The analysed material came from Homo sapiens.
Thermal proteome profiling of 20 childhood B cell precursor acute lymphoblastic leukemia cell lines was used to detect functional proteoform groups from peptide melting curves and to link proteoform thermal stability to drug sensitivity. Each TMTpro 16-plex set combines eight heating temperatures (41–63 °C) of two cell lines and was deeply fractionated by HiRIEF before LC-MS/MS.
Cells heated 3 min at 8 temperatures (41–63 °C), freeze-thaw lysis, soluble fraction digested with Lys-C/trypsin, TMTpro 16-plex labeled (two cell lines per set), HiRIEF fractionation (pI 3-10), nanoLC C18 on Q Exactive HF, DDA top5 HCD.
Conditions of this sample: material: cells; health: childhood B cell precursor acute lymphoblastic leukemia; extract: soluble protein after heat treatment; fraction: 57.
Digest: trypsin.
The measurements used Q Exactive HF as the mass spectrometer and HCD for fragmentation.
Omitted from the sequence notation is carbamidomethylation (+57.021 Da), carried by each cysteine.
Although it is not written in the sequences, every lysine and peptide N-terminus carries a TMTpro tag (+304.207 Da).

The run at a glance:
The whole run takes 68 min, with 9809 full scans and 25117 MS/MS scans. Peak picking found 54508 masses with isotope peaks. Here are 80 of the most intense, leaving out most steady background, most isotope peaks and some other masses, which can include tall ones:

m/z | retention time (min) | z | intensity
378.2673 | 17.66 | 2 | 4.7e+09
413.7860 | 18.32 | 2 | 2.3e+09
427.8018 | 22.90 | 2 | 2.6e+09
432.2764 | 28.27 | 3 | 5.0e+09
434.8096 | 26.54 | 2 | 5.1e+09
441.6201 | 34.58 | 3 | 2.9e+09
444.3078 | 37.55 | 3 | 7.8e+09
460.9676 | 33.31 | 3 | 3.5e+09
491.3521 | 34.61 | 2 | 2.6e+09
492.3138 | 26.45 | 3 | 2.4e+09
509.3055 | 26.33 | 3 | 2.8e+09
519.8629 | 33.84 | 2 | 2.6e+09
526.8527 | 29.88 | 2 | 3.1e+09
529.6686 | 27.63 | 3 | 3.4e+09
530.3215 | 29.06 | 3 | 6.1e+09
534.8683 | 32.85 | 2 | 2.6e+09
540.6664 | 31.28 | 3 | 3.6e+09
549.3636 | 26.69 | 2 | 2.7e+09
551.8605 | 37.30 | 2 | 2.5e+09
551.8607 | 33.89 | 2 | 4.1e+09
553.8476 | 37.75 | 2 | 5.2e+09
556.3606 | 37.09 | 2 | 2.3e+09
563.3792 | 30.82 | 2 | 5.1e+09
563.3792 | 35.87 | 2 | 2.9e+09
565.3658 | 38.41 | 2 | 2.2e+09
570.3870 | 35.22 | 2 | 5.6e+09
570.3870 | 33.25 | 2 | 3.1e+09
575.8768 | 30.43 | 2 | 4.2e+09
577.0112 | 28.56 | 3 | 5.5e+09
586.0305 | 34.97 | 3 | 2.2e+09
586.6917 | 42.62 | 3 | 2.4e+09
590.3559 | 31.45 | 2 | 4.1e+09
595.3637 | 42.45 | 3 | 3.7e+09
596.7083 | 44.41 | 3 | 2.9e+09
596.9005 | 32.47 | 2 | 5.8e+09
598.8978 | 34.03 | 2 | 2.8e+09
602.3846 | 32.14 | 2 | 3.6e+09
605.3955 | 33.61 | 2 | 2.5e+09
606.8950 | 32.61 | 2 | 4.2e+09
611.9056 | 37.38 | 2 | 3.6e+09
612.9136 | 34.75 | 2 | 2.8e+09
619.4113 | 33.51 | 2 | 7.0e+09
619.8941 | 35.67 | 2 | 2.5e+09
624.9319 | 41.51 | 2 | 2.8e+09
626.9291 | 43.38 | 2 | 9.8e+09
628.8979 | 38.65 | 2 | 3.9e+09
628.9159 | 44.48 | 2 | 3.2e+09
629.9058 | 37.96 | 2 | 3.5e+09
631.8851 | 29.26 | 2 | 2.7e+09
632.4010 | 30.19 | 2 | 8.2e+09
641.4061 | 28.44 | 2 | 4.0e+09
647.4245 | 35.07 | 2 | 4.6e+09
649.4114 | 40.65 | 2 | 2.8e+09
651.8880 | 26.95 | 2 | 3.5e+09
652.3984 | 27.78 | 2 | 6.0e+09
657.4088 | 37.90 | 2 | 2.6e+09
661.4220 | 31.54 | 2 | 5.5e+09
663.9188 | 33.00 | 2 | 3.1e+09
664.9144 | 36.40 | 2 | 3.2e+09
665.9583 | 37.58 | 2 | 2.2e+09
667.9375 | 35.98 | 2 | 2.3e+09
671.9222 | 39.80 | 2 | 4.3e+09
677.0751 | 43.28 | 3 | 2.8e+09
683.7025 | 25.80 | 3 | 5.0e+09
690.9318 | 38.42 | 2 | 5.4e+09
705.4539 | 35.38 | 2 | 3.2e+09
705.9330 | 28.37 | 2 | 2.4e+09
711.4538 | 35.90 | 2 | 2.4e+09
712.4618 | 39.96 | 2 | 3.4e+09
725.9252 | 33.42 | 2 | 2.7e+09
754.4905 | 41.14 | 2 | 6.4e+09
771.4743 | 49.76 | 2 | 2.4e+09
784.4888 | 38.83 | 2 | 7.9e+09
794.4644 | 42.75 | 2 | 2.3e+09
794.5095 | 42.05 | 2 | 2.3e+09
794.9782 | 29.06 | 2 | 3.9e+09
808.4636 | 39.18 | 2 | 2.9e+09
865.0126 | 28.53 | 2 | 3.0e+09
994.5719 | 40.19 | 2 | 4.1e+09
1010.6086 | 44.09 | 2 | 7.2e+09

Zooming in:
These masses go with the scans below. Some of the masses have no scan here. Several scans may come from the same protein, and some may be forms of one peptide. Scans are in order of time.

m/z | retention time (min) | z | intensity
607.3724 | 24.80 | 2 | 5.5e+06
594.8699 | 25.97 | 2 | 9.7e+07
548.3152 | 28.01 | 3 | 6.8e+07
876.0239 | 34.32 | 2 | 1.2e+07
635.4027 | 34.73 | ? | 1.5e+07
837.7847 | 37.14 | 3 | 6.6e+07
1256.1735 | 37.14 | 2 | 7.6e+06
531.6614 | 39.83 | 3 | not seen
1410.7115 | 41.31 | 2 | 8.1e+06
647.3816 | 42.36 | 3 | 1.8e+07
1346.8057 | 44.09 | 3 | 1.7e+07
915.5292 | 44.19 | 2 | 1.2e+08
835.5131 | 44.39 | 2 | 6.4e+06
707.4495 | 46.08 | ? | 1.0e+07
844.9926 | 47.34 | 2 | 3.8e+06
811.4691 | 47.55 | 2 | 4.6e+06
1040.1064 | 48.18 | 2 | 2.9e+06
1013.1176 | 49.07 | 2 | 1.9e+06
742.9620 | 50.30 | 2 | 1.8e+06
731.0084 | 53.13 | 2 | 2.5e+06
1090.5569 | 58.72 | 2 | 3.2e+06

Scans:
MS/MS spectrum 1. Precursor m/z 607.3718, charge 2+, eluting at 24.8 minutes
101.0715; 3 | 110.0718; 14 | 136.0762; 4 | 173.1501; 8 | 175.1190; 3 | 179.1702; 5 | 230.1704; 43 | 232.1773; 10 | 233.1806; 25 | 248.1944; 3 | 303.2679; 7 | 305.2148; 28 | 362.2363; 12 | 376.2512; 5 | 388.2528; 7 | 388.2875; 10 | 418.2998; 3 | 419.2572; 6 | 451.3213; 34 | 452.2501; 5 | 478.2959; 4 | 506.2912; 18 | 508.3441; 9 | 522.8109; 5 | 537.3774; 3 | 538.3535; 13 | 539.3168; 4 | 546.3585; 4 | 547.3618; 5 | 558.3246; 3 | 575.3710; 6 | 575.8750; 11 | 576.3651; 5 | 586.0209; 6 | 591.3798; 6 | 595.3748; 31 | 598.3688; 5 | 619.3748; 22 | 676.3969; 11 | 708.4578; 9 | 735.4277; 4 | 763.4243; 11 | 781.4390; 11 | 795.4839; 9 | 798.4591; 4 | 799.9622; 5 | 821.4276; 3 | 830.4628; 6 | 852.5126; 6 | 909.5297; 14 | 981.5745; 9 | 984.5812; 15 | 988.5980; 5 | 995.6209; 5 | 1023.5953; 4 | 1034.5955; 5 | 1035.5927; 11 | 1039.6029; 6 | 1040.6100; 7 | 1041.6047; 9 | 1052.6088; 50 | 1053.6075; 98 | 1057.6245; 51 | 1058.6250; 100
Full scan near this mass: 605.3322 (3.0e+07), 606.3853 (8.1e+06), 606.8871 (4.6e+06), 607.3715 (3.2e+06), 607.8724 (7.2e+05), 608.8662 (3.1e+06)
Fragment ions: 451.3213 y1; 595.3748 y3; 305.2148 cleaved tag; 619.3748 b4; 506.2912 b3; 538.3535 y2; 362.2363 b1; 676.3969 b5; 763.4243 b6; 708.4578 y4; 795.4839 y5; 419.2572 b2; 591.3798 a4; 852.5126 y6; 598.3688 prec-18^2; 478.2959 a3
Candidates:
- GGSLGSK, confident
Protein: Pyruvate kinase PKM (PKM, P14618)

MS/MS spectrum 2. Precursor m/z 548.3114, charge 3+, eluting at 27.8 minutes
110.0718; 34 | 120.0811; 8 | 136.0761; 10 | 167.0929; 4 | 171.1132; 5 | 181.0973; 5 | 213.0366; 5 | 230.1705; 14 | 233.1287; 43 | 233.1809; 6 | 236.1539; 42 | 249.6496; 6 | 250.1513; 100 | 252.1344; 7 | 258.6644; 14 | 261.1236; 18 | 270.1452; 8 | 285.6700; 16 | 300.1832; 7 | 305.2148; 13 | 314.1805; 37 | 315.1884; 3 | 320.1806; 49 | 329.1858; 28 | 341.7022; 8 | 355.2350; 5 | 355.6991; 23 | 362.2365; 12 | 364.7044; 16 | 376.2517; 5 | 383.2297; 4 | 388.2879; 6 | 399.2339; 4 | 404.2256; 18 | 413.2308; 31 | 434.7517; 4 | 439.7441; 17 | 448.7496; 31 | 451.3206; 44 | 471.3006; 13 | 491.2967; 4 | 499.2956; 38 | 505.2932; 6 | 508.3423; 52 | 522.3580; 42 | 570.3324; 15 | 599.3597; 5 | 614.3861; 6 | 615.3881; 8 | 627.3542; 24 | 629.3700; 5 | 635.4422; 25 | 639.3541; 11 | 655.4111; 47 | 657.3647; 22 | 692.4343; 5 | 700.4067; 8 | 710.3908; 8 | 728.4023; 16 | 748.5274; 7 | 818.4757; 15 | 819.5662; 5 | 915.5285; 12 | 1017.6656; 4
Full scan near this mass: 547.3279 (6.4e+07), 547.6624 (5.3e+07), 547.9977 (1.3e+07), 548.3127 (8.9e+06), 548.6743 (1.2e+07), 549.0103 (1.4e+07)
Fragment ions: 250.1513 b2^2; 508.3423 y2; 320.1806 b4-18^2; 655.4111 y3; 451.3206 y1; 233.1287 internal-PY-28; 499.2956 b2; 110.0718 Imm-H; 413.2308 b6^2; 329.1858 b4^2; 355.6991 b5-18^2; 657.3647 b4; 404.2256 b6-18^2; 261.1236 internal-PY; 728.4023 b5; 285.6700 b3^2; 364.7044 b5^2; 818.4757 y4; 570.3324 b3; 471.3006 a2; 305.2148 cleaved tag; 362.2365 b1; 915.5285 y5; 639.3541 b4-18; 136.0761 Imm-Y; 710.3908 b5-18; 700.4067 a5; 120.0811 Imm-F; 629.3700 a4
Candidates:
- GHASAPYFGK, confident
Protein: NADH dehydrogenase [ubiquinone] 1 alpha subcomplex assembly factor 2 (NDUFAF2, Q8N183)

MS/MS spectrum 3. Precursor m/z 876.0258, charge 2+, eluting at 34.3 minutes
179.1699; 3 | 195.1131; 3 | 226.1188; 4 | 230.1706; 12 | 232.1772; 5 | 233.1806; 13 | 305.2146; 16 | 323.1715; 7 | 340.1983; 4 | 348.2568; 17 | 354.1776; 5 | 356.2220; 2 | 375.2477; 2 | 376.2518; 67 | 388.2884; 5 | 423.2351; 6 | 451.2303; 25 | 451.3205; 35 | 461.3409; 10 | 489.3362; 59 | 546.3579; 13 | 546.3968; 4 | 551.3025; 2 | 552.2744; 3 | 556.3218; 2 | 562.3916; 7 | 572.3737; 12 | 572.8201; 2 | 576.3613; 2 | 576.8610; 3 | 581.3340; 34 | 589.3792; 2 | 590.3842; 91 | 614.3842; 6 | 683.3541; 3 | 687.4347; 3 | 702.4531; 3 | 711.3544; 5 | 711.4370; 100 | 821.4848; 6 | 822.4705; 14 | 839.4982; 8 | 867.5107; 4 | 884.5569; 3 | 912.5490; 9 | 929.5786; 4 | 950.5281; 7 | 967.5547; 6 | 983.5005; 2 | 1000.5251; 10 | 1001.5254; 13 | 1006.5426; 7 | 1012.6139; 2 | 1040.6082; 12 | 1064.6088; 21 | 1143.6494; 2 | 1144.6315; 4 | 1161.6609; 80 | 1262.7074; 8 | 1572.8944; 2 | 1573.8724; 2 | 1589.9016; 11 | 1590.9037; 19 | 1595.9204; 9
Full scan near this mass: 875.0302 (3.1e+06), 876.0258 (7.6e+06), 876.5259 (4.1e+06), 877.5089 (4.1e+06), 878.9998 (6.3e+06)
Fragment ions: 711.4370 y3; 590.3842 b3; 1161.6609 y7; 376.2518 b1; 489.3362 b2; 451.3205 y1; 581.3340 y7^2; 451.2303 internal-PPQQ; 1064.6088 y6; 348.2568 a1; 305.2146 cleaved tag; 822.4705 y4-17; 1040.6082 b7; 572.3737 b3-18; 461.3409 a2; 912.5490 b6; 1262.7074 y8; 839.4982 y4; 323.1715 internal-PPQ; 562.3916 a3; 950.5281 y5-17; 614.3842 y2; 967.5547 y5; 821.4848 y4-18; 354.1776 internal-PQQ; 1144.6315 y7-17; 867.5107 prec-17^2; 226.1188 internal-PQ; 687.4347 b4; 195.1131 internal-PP; 884.5569 a6; 1012.6139 a7; 572.8201 y7-17^2
Candidates:
- AITPPQQPYK, confident
Protein: Cyclin-dependent kinase 12 (CDK12, Q9NYV4)

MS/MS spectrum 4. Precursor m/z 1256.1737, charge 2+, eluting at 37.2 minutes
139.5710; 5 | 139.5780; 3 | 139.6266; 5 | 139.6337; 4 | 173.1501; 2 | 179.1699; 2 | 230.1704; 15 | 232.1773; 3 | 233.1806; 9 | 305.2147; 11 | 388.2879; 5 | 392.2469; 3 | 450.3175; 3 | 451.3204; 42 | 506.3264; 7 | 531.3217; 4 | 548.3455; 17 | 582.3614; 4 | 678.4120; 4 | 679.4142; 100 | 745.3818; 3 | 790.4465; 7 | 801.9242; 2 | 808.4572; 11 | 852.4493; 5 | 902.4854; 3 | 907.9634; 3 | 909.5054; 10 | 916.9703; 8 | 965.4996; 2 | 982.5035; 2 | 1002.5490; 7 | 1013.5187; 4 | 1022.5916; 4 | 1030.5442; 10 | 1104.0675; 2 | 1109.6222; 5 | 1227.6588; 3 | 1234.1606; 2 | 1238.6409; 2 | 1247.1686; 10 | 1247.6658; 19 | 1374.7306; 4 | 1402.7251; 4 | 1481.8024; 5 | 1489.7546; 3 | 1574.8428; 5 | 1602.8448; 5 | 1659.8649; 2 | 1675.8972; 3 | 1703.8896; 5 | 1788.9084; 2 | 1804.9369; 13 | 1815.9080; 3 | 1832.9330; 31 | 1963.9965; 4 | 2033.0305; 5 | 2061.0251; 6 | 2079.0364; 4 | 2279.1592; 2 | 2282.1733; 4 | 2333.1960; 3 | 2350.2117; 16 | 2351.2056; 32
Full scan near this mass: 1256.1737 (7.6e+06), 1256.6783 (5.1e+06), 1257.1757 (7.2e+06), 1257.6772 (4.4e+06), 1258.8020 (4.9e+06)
Fragment ions: 679.4142 y3; 451.3204 y1; 1832.9330 b13; 1247.6658 prec-17^2; 548.3455 b2; 1804.9369 a13; 305.2147 cleaved tag; 808.4572 y4; 909.5054 y5; 1030.5442 b6; 1247.1686 prec-18^2; 916.9703 b13^2; 1002.5490 a6; 790.4465 y4-18; 2061.0251 b15; 1703.8896 b12; 1109.6222 y7; 1574.8428 a11; 1481.8024 y10; 1602.8448 b11; 852.4493 b12^2; 2033.0305 a15; 1963.9965 y14; 1374.7306 a9; 582.3614 y2; 1402.7251 b9; 531.3217 b2-17; 1013.5187 b6-17; 1022.5916 y6; 907.9634 b13-18^2; 745.3818 b10^2; 1489.7546 b10; 1675.8972 a12; 902.4854 b5; 392.2469 b1; 1815.9080 b13-17; 801.9242 b11^2; 982.5035 y14^2; 965.4996 b14^2
Candidates:
- SRPPCQPQFSLTEPMK, confident
Protein: BRISC and BRCA1-A complex member 1 (BABAM1, Q9NWV8)

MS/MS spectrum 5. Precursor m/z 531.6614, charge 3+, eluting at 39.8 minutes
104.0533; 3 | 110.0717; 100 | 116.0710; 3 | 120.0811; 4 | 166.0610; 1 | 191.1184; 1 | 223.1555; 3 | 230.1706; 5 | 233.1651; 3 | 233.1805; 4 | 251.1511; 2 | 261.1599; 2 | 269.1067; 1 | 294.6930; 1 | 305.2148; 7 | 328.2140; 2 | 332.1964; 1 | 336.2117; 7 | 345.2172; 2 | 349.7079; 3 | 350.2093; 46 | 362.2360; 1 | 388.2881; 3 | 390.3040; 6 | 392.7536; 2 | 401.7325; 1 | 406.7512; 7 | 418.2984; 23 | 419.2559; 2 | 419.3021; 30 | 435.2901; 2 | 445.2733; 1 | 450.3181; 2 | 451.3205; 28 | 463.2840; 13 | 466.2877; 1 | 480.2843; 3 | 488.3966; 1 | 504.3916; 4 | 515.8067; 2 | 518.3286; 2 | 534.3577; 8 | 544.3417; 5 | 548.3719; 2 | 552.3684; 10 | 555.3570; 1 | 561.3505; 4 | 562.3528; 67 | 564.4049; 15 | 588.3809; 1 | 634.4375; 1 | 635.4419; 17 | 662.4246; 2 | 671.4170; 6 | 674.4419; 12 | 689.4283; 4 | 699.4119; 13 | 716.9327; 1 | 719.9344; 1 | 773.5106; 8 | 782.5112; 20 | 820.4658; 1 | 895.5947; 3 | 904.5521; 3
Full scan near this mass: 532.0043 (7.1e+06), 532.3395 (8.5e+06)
Fragment ions: 110.0717 Imm-H; 451.3205 y1; 418.2984 b1; 674.4419 b3; 552.3684 y2; 534.3577 y2-18; 773.5106 b4; 336.2117 y3-18^2; 305.2148 cleaved tag; 390.3040 a1; 671.4170 y3-18; 689.4283 y3; 904.5521 b5; 104.0533 Imm-M; 345.2172 y3^2; 269.1067 internal-MH; 820.4658 y4; 401.7325 y4-18^2
Candidates:
- ILE(+14.02)VMHTK, fairly confident
Protein: Dedicator of cytokinesis protein 11 (DOCK11, Q5JSL3)

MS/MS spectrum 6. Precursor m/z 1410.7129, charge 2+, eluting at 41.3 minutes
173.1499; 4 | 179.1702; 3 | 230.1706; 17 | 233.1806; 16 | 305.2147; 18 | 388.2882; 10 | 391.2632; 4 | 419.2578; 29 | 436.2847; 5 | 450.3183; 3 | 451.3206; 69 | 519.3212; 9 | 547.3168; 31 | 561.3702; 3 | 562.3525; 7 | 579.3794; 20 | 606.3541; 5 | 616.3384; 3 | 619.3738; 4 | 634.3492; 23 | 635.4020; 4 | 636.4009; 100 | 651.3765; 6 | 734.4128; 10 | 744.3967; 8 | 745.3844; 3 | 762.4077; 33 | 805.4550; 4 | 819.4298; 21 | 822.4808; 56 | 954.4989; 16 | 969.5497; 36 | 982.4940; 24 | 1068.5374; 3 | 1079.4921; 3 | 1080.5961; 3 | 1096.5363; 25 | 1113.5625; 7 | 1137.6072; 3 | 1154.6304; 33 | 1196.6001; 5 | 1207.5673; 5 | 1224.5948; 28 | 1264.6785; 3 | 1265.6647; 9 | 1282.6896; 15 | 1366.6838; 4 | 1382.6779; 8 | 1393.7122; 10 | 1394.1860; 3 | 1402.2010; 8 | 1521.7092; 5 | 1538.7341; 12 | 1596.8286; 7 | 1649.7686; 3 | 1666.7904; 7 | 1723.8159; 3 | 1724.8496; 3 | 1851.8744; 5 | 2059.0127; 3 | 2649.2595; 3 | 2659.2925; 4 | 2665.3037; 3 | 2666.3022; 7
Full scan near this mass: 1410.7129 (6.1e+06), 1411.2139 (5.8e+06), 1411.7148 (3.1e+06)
Fragment ions: 636.4009 y3; 451.3206 y1; 822.4808 y4; 969.5497 y5; 1154.6304 y7; 762.4077 b4; 547.3168 b2; 419.2578 b1; 1224.5948 b8; 1096.5363 b7; 982.4940 b6; 634.3492 b3; 819.4298 b5; 579.3794 y2; 305.2147 cleaved tag; 954.4989 a6; 1282.6896 y8; 1538.7341 b10; 1393.7122 y9-17; 734.4128 a4; 519.3212 a2; 1265.6647 y8-17; 1402.2010 prec-17^2; 744.3967 b4-18; 562.3525 y2-17; 1666.7904 b11; 1596.8286 y10; 1207.5673 b8-17; 1196.6001 a8; 1851.8744 b13; 606.3541 a3; 1521.7092 b10-17; 391.2632 a1; 619.3738 y3-17; 805.4550 y4-17; 616.3384 b3-18; 1068.5374 a7; 1137.6072 y7-17; 1723.8159 b12; 2059.0127 y14; 561.3702 y2-18; 1649.7686 b11-17; 745.3844 b4-17
Candidates:
- NQSQGYNQWQQGQFWGQK, confident
Protein: Heterogeneous nuclear ribonucleoprotein U (HNRNPU, Q00839)

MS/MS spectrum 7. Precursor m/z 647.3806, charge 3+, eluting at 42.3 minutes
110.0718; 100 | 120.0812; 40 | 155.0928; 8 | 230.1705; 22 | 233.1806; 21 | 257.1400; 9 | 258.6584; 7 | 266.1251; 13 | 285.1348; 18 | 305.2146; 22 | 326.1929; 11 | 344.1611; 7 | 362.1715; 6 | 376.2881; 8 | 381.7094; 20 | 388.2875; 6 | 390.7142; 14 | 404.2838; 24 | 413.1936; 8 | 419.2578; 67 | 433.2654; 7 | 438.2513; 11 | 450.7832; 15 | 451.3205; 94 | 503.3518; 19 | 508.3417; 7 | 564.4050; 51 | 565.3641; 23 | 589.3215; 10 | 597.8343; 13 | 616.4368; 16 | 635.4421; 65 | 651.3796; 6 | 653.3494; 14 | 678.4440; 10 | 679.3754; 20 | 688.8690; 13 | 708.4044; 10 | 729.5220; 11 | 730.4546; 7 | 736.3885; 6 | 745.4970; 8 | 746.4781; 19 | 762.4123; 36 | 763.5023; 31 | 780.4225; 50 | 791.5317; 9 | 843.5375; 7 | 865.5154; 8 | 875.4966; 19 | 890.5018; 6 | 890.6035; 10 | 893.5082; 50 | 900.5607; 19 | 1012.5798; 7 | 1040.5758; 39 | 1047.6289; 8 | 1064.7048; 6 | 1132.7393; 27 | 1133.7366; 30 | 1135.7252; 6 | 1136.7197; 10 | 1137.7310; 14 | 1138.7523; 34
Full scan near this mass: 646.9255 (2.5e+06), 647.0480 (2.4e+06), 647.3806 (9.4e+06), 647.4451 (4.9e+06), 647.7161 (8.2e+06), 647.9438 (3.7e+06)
Fragment ions: 110.0718 Imm-H; 451.3205 y1; 419.2578 b1; 635.4421 y3; 564.4050 y2; 780.4225 b4; 893.5082 b5; 120.0812 Imm-F; 1040.5758 b6; 762.4123 b4-18; 763.5023 y4; 305.2146 cleaved tag; 679.3754 b3; 746.4781 y4-17; 900.5607 y5; 875.4966 b5-18; 285.1348 internal-FH; 450.7832 y5^2; 653.3494 b8^2; 266.1251 internal-HQ; 688.8690 b9^2; 589.3215 b7^2; 257.1400 internal-FH-28; 865.5154 a5; 1047.6289 y6; 413.1936 internal-FHQ; 1012.5798 a6; 344.1611 internal-PYT-18; 651.3796 a3; 362.1715 internal-PYT
Candidates:
- NPYTIFHQALK, confident
Protein: Small ribosomal subunit protein uS7m (MRPS7, Q9Y2R9)

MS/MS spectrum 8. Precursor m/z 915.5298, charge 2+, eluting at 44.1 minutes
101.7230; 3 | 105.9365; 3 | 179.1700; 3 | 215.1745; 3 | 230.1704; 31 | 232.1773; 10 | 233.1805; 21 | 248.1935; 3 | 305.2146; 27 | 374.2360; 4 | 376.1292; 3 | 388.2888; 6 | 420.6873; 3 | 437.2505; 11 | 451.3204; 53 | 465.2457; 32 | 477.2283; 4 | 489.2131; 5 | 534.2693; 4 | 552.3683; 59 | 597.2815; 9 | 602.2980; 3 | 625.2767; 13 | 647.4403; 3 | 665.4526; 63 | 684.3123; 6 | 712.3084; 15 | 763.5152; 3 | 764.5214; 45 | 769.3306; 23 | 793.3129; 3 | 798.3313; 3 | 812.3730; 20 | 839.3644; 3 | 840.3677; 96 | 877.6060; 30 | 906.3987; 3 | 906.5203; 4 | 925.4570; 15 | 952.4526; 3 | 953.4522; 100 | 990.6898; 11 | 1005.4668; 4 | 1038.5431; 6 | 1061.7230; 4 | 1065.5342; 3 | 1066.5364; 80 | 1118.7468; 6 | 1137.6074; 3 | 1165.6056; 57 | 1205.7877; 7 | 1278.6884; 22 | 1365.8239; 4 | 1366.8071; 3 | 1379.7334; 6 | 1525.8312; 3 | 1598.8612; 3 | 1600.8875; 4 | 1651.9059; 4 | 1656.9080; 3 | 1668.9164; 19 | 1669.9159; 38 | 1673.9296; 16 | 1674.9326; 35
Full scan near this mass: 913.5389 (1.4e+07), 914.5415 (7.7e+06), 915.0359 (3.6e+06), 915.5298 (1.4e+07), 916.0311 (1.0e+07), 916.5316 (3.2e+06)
Fragment ions: 953.4522 b6; 840.3677 b5; 1066.5364 b7; 665.4526 y3; 552.3683 y2; 1165.6056 b8; 451.3204 y1; 764.5214 y4; 465.2457 b1; 877.6060 y5; 305.2146 cleaved tag; 769.3306 b4; 1278.6884 b9; 812.3730 a5; 925.4570 a6; 712.3084 b3; 625.2767 b2; 990.6898 y6; 437.2505 a1; 597.2815 a2; 1205.7877 y9; 684.3123 a3; 1379.7334 b10; 1118.7468 y8; 1038.5431 a7; 1365.8239 y10; 906.5203 prec-18^2; 1061.7230 y7; 1137.6074 a8; 647.4403 y3-18; 376.1292 internal-CSGA
Candidates:
- CCSGAIIVLTK, confident
Protein: Pyruvate kinase PKM (PKM, P14618)

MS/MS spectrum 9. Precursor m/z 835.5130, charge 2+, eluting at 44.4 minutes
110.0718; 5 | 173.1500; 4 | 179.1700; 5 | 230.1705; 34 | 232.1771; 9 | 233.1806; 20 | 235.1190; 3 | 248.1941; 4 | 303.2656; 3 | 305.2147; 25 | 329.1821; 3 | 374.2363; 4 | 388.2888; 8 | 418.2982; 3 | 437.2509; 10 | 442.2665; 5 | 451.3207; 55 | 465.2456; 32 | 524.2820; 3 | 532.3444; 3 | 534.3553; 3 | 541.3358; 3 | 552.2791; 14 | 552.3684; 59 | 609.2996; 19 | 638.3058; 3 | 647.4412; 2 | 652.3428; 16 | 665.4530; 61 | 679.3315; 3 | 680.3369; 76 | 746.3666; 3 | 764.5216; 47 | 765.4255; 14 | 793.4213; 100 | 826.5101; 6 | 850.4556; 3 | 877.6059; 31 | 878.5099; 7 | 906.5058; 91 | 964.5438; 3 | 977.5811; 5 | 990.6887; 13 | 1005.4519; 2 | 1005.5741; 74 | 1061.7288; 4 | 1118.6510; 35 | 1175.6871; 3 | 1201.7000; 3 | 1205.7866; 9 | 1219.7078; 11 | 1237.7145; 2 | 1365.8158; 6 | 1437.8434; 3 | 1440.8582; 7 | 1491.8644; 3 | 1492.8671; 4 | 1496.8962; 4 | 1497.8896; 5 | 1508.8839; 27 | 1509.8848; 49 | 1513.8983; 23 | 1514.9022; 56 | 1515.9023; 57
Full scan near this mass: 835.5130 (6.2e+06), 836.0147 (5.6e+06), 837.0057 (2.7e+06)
Against scan 8, this peptide measures about 160.03 Da lighter. Recurring here: scan 8's y1, y2, y3, y4, y5, y6, y7 and y9. Moved by the same mass: scan 8's b3 to 552.2791 (b2 here), b4 to 609.2996 (b3 here), b5 to 680.3369 (b4 here), b6 to 793.4213 (b5 here), b7 to 906.5058 (b6 here).
Fragment ions: 793.4213 b5; 906.5058 b6; 680.3369 b4; 1005.5741 b7; 665.4530 y3; 552.3684 y2; 451.3207 y1; 764.5216 y4; 1118.6510 b8; 465.2456 b1; 877.6059 y5; 305.2147 cleaved tag; 609.2996 b3; 652.3428 a4; 765.4255 a5; 552.2791 b2; 990.6887 y6; 1219.7078 b9; 437.2509 a1; 1205.7866 y9; 878.5099 a6; 826.5101 prec-18^2; 977.5811 a7; 1061.7288 y7; 524.2820 a2; 534.3553 y2-18; 1201.7000 b9-18; 329.1821 internal-SGAI; 647.4412 y3-18
Candidates:
- CSGAIIVLTK, confident
Protein: Pyruvate kinase PKM (PKM, P14618)

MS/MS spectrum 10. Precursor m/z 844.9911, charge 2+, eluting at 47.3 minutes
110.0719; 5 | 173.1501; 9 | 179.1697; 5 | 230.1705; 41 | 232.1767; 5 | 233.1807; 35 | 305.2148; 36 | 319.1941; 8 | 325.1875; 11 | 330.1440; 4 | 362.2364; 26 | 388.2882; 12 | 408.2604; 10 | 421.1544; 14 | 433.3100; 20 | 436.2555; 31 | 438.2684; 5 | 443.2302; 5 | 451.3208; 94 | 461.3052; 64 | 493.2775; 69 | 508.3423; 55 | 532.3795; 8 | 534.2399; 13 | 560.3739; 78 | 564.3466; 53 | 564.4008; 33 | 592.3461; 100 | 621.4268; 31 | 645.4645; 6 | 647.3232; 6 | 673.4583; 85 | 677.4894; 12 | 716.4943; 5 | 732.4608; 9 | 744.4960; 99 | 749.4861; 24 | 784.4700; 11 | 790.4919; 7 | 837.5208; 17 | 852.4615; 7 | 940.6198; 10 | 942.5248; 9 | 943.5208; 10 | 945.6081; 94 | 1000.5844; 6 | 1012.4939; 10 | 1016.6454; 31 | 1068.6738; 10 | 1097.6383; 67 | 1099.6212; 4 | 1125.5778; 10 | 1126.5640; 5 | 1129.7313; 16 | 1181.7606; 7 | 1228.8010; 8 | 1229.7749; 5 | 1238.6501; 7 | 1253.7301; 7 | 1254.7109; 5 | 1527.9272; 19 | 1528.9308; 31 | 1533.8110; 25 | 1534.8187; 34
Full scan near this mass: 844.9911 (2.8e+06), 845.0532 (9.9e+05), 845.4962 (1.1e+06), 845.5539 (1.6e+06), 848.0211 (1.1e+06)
Fragment ions: 592.3461 b3; 451.3208 y1; 493.2775 b2; 1097.6383 y6; 564.3466 a3; 305.2148 cleaved tag; 564.4008 y2; 436.2555 b1; 433.3100 y1-18; 837.5208 y4; 421.1544 internal-PYC; 534.2399 internal-PYCI; 677.4894 y3; 408.2604 a1; 1125.5778 b7; 1012.4939 b6; 1253.7301 y8; 852.4615 b5; 647.3232 internal-PYCII; 1000.5844 y5
Candidates:
- MGVPYCIIK, confident
Protein: Large ribosomal subunit protein eL8 (RPL7A, P62424)

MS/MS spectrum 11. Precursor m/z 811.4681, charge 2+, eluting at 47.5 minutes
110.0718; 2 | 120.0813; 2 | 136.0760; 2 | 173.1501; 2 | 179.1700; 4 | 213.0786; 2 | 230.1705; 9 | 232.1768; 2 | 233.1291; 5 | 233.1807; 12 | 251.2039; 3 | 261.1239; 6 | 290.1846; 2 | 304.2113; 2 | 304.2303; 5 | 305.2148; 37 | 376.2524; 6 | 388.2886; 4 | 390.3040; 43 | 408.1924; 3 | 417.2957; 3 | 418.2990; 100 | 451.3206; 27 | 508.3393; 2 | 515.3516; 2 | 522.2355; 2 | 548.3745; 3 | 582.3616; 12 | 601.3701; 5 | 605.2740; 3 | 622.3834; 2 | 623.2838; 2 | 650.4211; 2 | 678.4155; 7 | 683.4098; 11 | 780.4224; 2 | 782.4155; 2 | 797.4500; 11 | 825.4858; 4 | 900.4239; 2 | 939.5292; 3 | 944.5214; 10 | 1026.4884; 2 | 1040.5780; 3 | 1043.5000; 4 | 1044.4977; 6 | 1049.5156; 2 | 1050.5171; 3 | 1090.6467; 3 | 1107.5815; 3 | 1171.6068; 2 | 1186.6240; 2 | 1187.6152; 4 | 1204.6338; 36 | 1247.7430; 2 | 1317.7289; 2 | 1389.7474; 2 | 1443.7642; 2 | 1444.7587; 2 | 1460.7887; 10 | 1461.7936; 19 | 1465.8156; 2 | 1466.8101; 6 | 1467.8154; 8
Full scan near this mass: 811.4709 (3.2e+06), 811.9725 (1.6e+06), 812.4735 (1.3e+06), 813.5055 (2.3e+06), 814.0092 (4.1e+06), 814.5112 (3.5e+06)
Fragment ions: 418.2990 b1; 390.3040 a1; 305.2148 cleaved tag; 1204.6338 y7; 451.3206 y1; 582.3616 y2; 797.4500 y4; 683.4098 y3; 944.5214 y5; 678.4155 b3; 261.1239 internal-PY; 233.1291 internal-PY-28; 825.4858 b4; 1187.6152 y7-17; 939.5292 b5; 1107.5815 y6; 1040.5780 b6; 408.1924 internal-PYF; 522.2355 internal-PYFN; 515.3516 b2; 623.2838 internal-PYFNT; 650.4211 a3; 1186.6240 y7-18; 780.4224 y4-17; 136.0760 Imm-Y; 120.0813 Imm-F; 1171.6068 b7
Candidates:
- LPYFNTMK, confident
Protein: Cyclin-dependent kinase 12 (CDK12, Q9NYV4) (or a close relative)

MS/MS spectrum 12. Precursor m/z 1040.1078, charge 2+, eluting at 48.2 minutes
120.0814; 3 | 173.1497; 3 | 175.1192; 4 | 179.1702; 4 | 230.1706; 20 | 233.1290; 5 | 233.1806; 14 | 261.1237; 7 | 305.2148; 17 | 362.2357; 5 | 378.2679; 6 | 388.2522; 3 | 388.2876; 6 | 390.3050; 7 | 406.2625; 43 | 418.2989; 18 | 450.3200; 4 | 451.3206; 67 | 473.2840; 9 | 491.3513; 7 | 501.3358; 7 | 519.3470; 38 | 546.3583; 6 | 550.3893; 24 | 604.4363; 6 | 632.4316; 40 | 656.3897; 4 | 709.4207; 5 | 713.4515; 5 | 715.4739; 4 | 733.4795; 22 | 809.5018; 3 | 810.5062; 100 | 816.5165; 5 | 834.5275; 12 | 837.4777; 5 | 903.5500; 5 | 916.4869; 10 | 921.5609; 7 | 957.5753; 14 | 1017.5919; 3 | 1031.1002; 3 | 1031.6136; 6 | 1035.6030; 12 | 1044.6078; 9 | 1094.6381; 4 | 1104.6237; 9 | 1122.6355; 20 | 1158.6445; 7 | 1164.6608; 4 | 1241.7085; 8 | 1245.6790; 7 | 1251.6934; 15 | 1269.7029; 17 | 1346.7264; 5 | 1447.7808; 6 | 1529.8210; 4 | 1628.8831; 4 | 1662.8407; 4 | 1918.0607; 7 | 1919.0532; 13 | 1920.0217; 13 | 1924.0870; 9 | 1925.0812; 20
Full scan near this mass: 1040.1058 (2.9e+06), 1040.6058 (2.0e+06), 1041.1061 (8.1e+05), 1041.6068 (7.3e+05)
Fragment ions: 810.5062 y4; 451.3206 y1; 406.2625 b1; 632.4316 b3; 519.3470 b2; 550.3893 y2; 733.4795 b4; 1122.6355 b8; 305.2148 cleaved tag; 1269.7029 b9; 1251.6934 b9-18; 957.5753 y5; 1035.6030 b7; 834.5275 b5; 1104.6237 b8-18; 1044.6078 y6; 1241.7085 a9; 491.3513 a2; 261.1237 internal-PY; 921.5609 b6; 1158.6445 y7; 1245.6790 y8; 501.3358 b2-18; 1447.7808 y10; 604.4363 a3; 378.2679 a1; 1346.7264 y9; 713.4515 y3; 816.5165 b5-18; 233.1290 internal-PY-28; 903.5500 b6-18; 837.4777 y12^2; 1529.8210 b11; 1094.6381 a8; 715.4739 b4-18; 1628.8831 b12; 120.0814 Imm-F; 1031.1002 prec-18^2; 1017.5919 b7-18
Candidates:
- TILTTSNSFPYVK, confident
Protein: Dedicator of cytokinesis protein 11 (DOCK11, Q5JSL3)

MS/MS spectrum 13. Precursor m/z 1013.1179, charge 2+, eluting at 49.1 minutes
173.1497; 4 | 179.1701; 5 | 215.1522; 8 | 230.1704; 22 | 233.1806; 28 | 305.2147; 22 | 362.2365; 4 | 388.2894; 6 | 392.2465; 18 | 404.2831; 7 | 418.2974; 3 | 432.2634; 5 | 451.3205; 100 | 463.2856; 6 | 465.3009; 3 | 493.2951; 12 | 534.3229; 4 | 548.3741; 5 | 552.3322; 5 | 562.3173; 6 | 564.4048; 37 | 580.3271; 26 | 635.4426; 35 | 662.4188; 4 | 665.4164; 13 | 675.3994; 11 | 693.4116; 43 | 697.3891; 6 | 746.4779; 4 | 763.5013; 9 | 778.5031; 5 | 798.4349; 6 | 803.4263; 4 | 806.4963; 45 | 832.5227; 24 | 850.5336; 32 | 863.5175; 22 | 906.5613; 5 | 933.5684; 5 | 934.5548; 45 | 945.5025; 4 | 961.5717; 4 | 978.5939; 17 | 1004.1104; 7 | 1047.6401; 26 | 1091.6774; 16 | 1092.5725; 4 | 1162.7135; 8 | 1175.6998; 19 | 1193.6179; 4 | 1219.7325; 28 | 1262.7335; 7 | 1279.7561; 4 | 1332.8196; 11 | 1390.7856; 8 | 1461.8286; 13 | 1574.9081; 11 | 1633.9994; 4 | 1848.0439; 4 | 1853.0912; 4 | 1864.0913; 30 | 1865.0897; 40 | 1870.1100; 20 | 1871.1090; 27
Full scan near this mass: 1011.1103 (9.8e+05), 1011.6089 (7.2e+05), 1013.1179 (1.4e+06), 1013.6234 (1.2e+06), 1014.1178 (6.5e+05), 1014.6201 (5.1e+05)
Fragment ions: 451.3205 y1; 806.4963 b5; 934.5548 b7; 693.4116 b4; 564.4048 y2; 635.4426 y3; 850.5336 y5; 1219.7325 y9; 580.3271 b3; 1047.6401 b8; 832.5227 y5-18; 305.2147 cleaved tag; 863.5175 b6; 1175.6998 b9; 392.2465 b1; 978.5939 y6; 1091.6774 y7; 1461.8286 b12; 665.4164 a4; 493.2951 b2; 1574.9081 b13; 1332.8196 y10; 675.3994 b4-18; 763.5013 y4; 1390.7856 b11; 1162.7135 y8; 1004.1104 prec-18^2; 1262.7335 b10; 562.3173 b3-18; 778.5031 a5; 906.5613 a7; 552.3322 a3; 746.4779 y4-17; 961.5717 y6-17; 465.3009 a2
Candidates:
- STSLLGALQSQAIK, confident
Protein: Vacuolar protein sorting-associated protein 54 (VPS54, Q9P1Q0)

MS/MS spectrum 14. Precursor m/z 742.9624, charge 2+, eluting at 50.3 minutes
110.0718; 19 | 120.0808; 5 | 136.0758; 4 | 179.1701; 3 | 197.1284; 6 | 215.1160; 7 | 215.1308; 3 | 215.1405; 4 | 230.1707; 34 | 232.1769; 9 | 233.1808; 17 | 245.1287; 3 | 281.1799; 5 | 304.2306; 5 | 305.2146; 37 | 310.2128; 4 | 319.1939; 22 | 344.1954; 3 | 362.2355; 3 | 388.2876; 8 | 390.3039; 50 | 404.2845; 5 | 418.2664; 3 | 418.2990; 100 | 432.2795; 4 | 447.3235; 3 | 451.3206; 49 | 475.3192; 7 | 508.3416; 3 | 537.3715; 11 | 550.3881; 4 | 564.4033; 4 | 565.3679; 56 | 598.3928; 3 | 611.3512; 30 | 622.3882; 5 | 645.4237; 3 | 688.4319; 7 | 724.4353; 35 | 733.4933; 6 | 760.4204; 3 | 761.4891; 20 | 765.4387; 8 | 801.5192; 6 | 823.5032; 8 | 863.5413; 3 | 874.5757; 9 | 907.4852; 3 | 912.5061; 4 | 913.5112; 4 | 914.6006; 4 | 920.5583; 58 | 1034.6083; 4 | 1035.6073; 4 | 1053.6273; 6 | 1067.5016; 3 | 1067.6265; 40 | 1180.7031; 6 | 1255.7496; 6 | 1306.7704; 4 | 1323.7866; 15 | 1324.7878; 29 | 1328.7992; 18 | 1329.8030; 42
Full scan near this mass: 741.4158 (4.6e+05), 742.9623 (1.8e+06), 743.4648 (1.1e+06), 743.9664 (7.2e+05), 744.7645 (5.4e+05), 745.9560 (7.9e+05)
Fragment ions: 418.2990 b1; 920.5583 y5; 565.3679 b2; 390.3039 a1; 451.3206 y1; 1067.6265 y6; 305.2146 cleaved tag; 724.4353 y3; 611.3512 y2; 761.4891 b4; 537.3715 a2; 874.5757 b5; 823.5032 y4; 733.4933 a4; 197.1284 internal-PV; 120.0808 Imm-F; 310.2128 internal-PVL; 1035.6073 b6 isotope; 1034.6083 b6; 245.1287 internal-FP; 344.1954 internal-FPV
Candidates:
- IFPVLCK, confident
Protein: Pyruvate kinase PKM (PKM, P14618)

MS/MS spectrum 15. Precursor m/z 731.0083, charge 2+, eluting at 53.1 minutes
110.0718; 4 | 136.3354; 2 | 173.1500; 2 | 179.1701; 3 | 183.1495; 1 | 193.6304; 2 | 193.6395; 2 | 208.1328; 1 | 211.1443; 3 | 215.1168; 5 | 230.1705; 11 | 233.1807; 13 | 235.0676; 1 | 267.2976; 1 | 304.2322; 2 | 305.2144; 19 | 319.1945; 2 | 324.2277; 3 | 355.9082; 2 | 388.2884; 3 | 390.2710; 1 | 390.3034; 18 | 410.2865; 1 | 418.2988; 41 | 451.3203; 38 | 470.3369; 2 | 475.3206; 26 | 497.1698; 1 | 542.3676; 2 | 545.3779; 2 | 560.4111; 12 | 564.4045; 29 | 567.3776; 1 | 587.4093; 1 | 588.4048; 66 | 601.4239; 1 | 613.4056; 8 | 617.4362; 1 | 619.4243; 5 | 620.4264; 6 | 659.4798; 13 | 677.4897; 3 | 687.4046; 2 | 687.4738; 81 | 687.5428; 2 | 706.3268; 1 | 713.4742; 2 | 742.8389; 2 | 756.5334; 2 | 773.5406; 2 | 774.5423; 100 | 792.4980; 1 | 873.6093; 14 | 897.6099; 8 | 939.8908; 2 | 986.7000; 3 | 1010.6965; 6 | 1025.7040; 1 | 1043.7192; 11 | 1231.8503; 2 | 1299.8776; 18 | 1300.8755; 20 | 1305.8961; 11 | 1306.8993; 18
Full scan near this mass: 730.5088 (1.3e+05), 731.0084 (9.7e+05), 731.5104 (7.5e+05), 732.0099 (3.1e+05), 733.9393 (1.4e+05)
Fragment ions: 774.5423 y4; 687.4738 b4; 588.4048 b3; 418.2988 b1; 451.3203 y1; 564.4045 y2; 475.3206 b2; 305.2144 cleaved tag; 390.3034 a1; 873.6093 y5; 659.4798 y3-18; 560.4111 a3; 1043.7192 y7; 897.6099 b6; 1010.6965 b7; 677.4897 y3; 211.1443 internal-PI; 324.2277 internal-PIL; 986.7000 y6; 756.5334 y4-18; 183.1495 internal-PI-28
Candidates:
- IGLVPILK, confident
Protein: Small ribosomal subunit protein uS7m (MRPS7, Q9Y2R9)

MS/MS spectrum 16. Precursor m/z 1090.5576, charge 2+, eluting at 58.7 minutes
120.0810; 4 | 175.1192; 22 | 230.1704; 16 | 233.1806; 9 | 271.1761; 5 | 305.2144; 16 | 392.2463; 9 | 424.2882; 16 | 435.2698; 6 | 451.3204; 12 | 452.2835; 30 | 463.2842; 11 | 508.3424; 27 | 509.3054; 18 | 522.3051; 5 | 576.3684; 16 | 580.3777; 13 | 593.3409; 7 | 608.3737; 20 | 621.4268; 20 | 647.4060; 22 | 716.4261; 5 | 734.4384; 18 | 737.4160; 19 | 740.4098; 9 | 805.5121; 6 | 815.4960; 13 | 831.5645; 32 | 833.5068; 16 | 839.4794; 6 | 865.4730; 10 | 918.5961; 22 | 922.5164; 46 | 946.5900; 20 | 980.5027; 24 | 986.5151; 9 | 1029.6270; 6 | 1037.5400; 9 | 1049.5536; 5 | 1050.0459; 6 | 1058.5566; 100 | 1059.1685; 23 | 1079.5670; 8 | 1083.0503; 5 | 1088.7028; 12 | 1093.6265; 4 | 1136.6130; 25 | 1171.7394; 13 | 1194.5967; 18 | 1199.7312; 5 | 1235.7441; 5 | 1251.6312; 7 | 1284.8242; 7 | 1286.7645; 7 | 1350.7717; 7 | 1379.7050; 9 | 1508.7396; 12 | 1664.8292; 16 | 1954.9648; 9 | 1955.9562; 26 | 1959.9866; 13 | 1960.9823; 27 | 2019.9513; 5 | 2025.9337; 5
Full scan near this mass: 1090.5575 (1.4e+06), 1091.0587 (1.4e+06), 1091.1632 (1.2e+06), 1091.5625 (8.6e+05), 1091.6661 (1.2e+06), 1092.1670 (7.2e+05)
Fragment ions: 1058.5566 prec-64^2; 922.5164 y8-64; 452.2835 b1; 1136.6130 y10-64; 980.5027 b6; 175.1192 y1; 608.3737 b3; 737.4160 b4; 1194.5967 b8; 509.3054 b2; 1664.8292 y15-64; 305.2144 cleaved tag; 424.2882 a1; 580.3777 a3; 1508.7396 y13-64; 865.4730 b5; 986.5151 y8; 1037.5400 y9-64; 1379.7050 y12-64; 740.4098 y6; 1079.5670 b7; 593.3409 y5; 1251.6312 y11-64; 435.2698 y3; 839.4794 y7; 522.3051 y4; 271.1761 y2-17; 120.0810 Imm-F
Candidates:
- FGVEQDVDM(+15.99)VFASFIR, confident
Protein: Pyruvate kinase PKM (PKM, P14618)

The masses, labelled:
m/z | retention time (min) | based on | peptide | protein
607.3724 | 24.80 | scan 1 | GGSLGSK | PKM
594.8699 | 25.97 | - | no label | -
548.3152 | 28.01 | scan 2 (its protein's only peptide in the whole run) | GHASAPYFGK | NDUFAF2 (rests on one peptide)
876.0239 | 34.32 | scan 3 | AITPPQQPYK | CDK12
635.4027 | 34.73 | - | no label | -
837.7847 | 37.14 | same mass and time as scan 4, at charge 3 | SRPPCQPQFSLTEPMK | BABAM1
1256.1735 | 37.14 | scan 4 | SRPPCQPQFSLTEPMK | BABAM1
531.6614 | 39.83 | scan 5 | ILE(+14.02)VMHTK | DOCK11
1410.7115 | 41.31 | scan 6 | NQSQGYNQWQQGQFWGQK | HNRNPU
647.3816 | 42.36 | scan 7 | NPYTIFHQALK | MRPS7
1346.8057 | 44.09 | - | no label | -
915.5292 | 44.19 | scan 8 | CCSGAIIVLTK | PKM
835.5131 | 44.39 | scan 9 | CSGAIIVLTK | PKM
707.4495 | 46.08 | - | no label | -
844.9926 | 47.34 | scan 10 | MGVPYCIIK | RPL7A
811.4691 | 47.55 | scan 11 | LPYFNTMK | CDK12 (or a close relative)
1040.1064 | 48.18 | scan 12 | TILTTSNSFPYVK | DOCK11
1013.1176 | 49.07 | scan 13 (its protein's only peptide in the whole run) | STSLLGALQSQAIK | VPS54 (rests on one peptide)
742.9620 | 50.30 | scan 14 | IFPVLCK | PKM
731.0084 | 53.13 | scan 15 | IGLVPILK | MRPS7
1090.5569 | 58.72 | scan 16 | FGVEQDVDM(+15.99)VFASFIR | PKM

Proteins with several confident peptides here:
- Scans 1, 8, 9, 14 and 16: 5 peptides of Pyruvate kinase PKM (PKM, P14618). These scans cover residues 200-206, 231-246, 423-433 and 469-475 of its 531 residues.
- Scans 3 and 11: 2 peptides of Cyclin-dependent kinase 12 (CDK12, Q9NYV4). These scans cover residues 690-699 and 966-973 of its 1490 residues. 1 of the peptides could also come from a close relative.
- Scans 5 and 12: 2 peptides of Dedicator of cytokinesis protein 11 (DOCK11, Q5JSL3). These scans cover residues 1749-1756 and 1887-1899 of its 2073 residues.
- Scans 7 and 15: 2 peptides of Small ribosomal subunit protein uS7m (MRPS7, Q9Y2R9). These scans cover residues 140-150 and 156-163 of its 242 residues.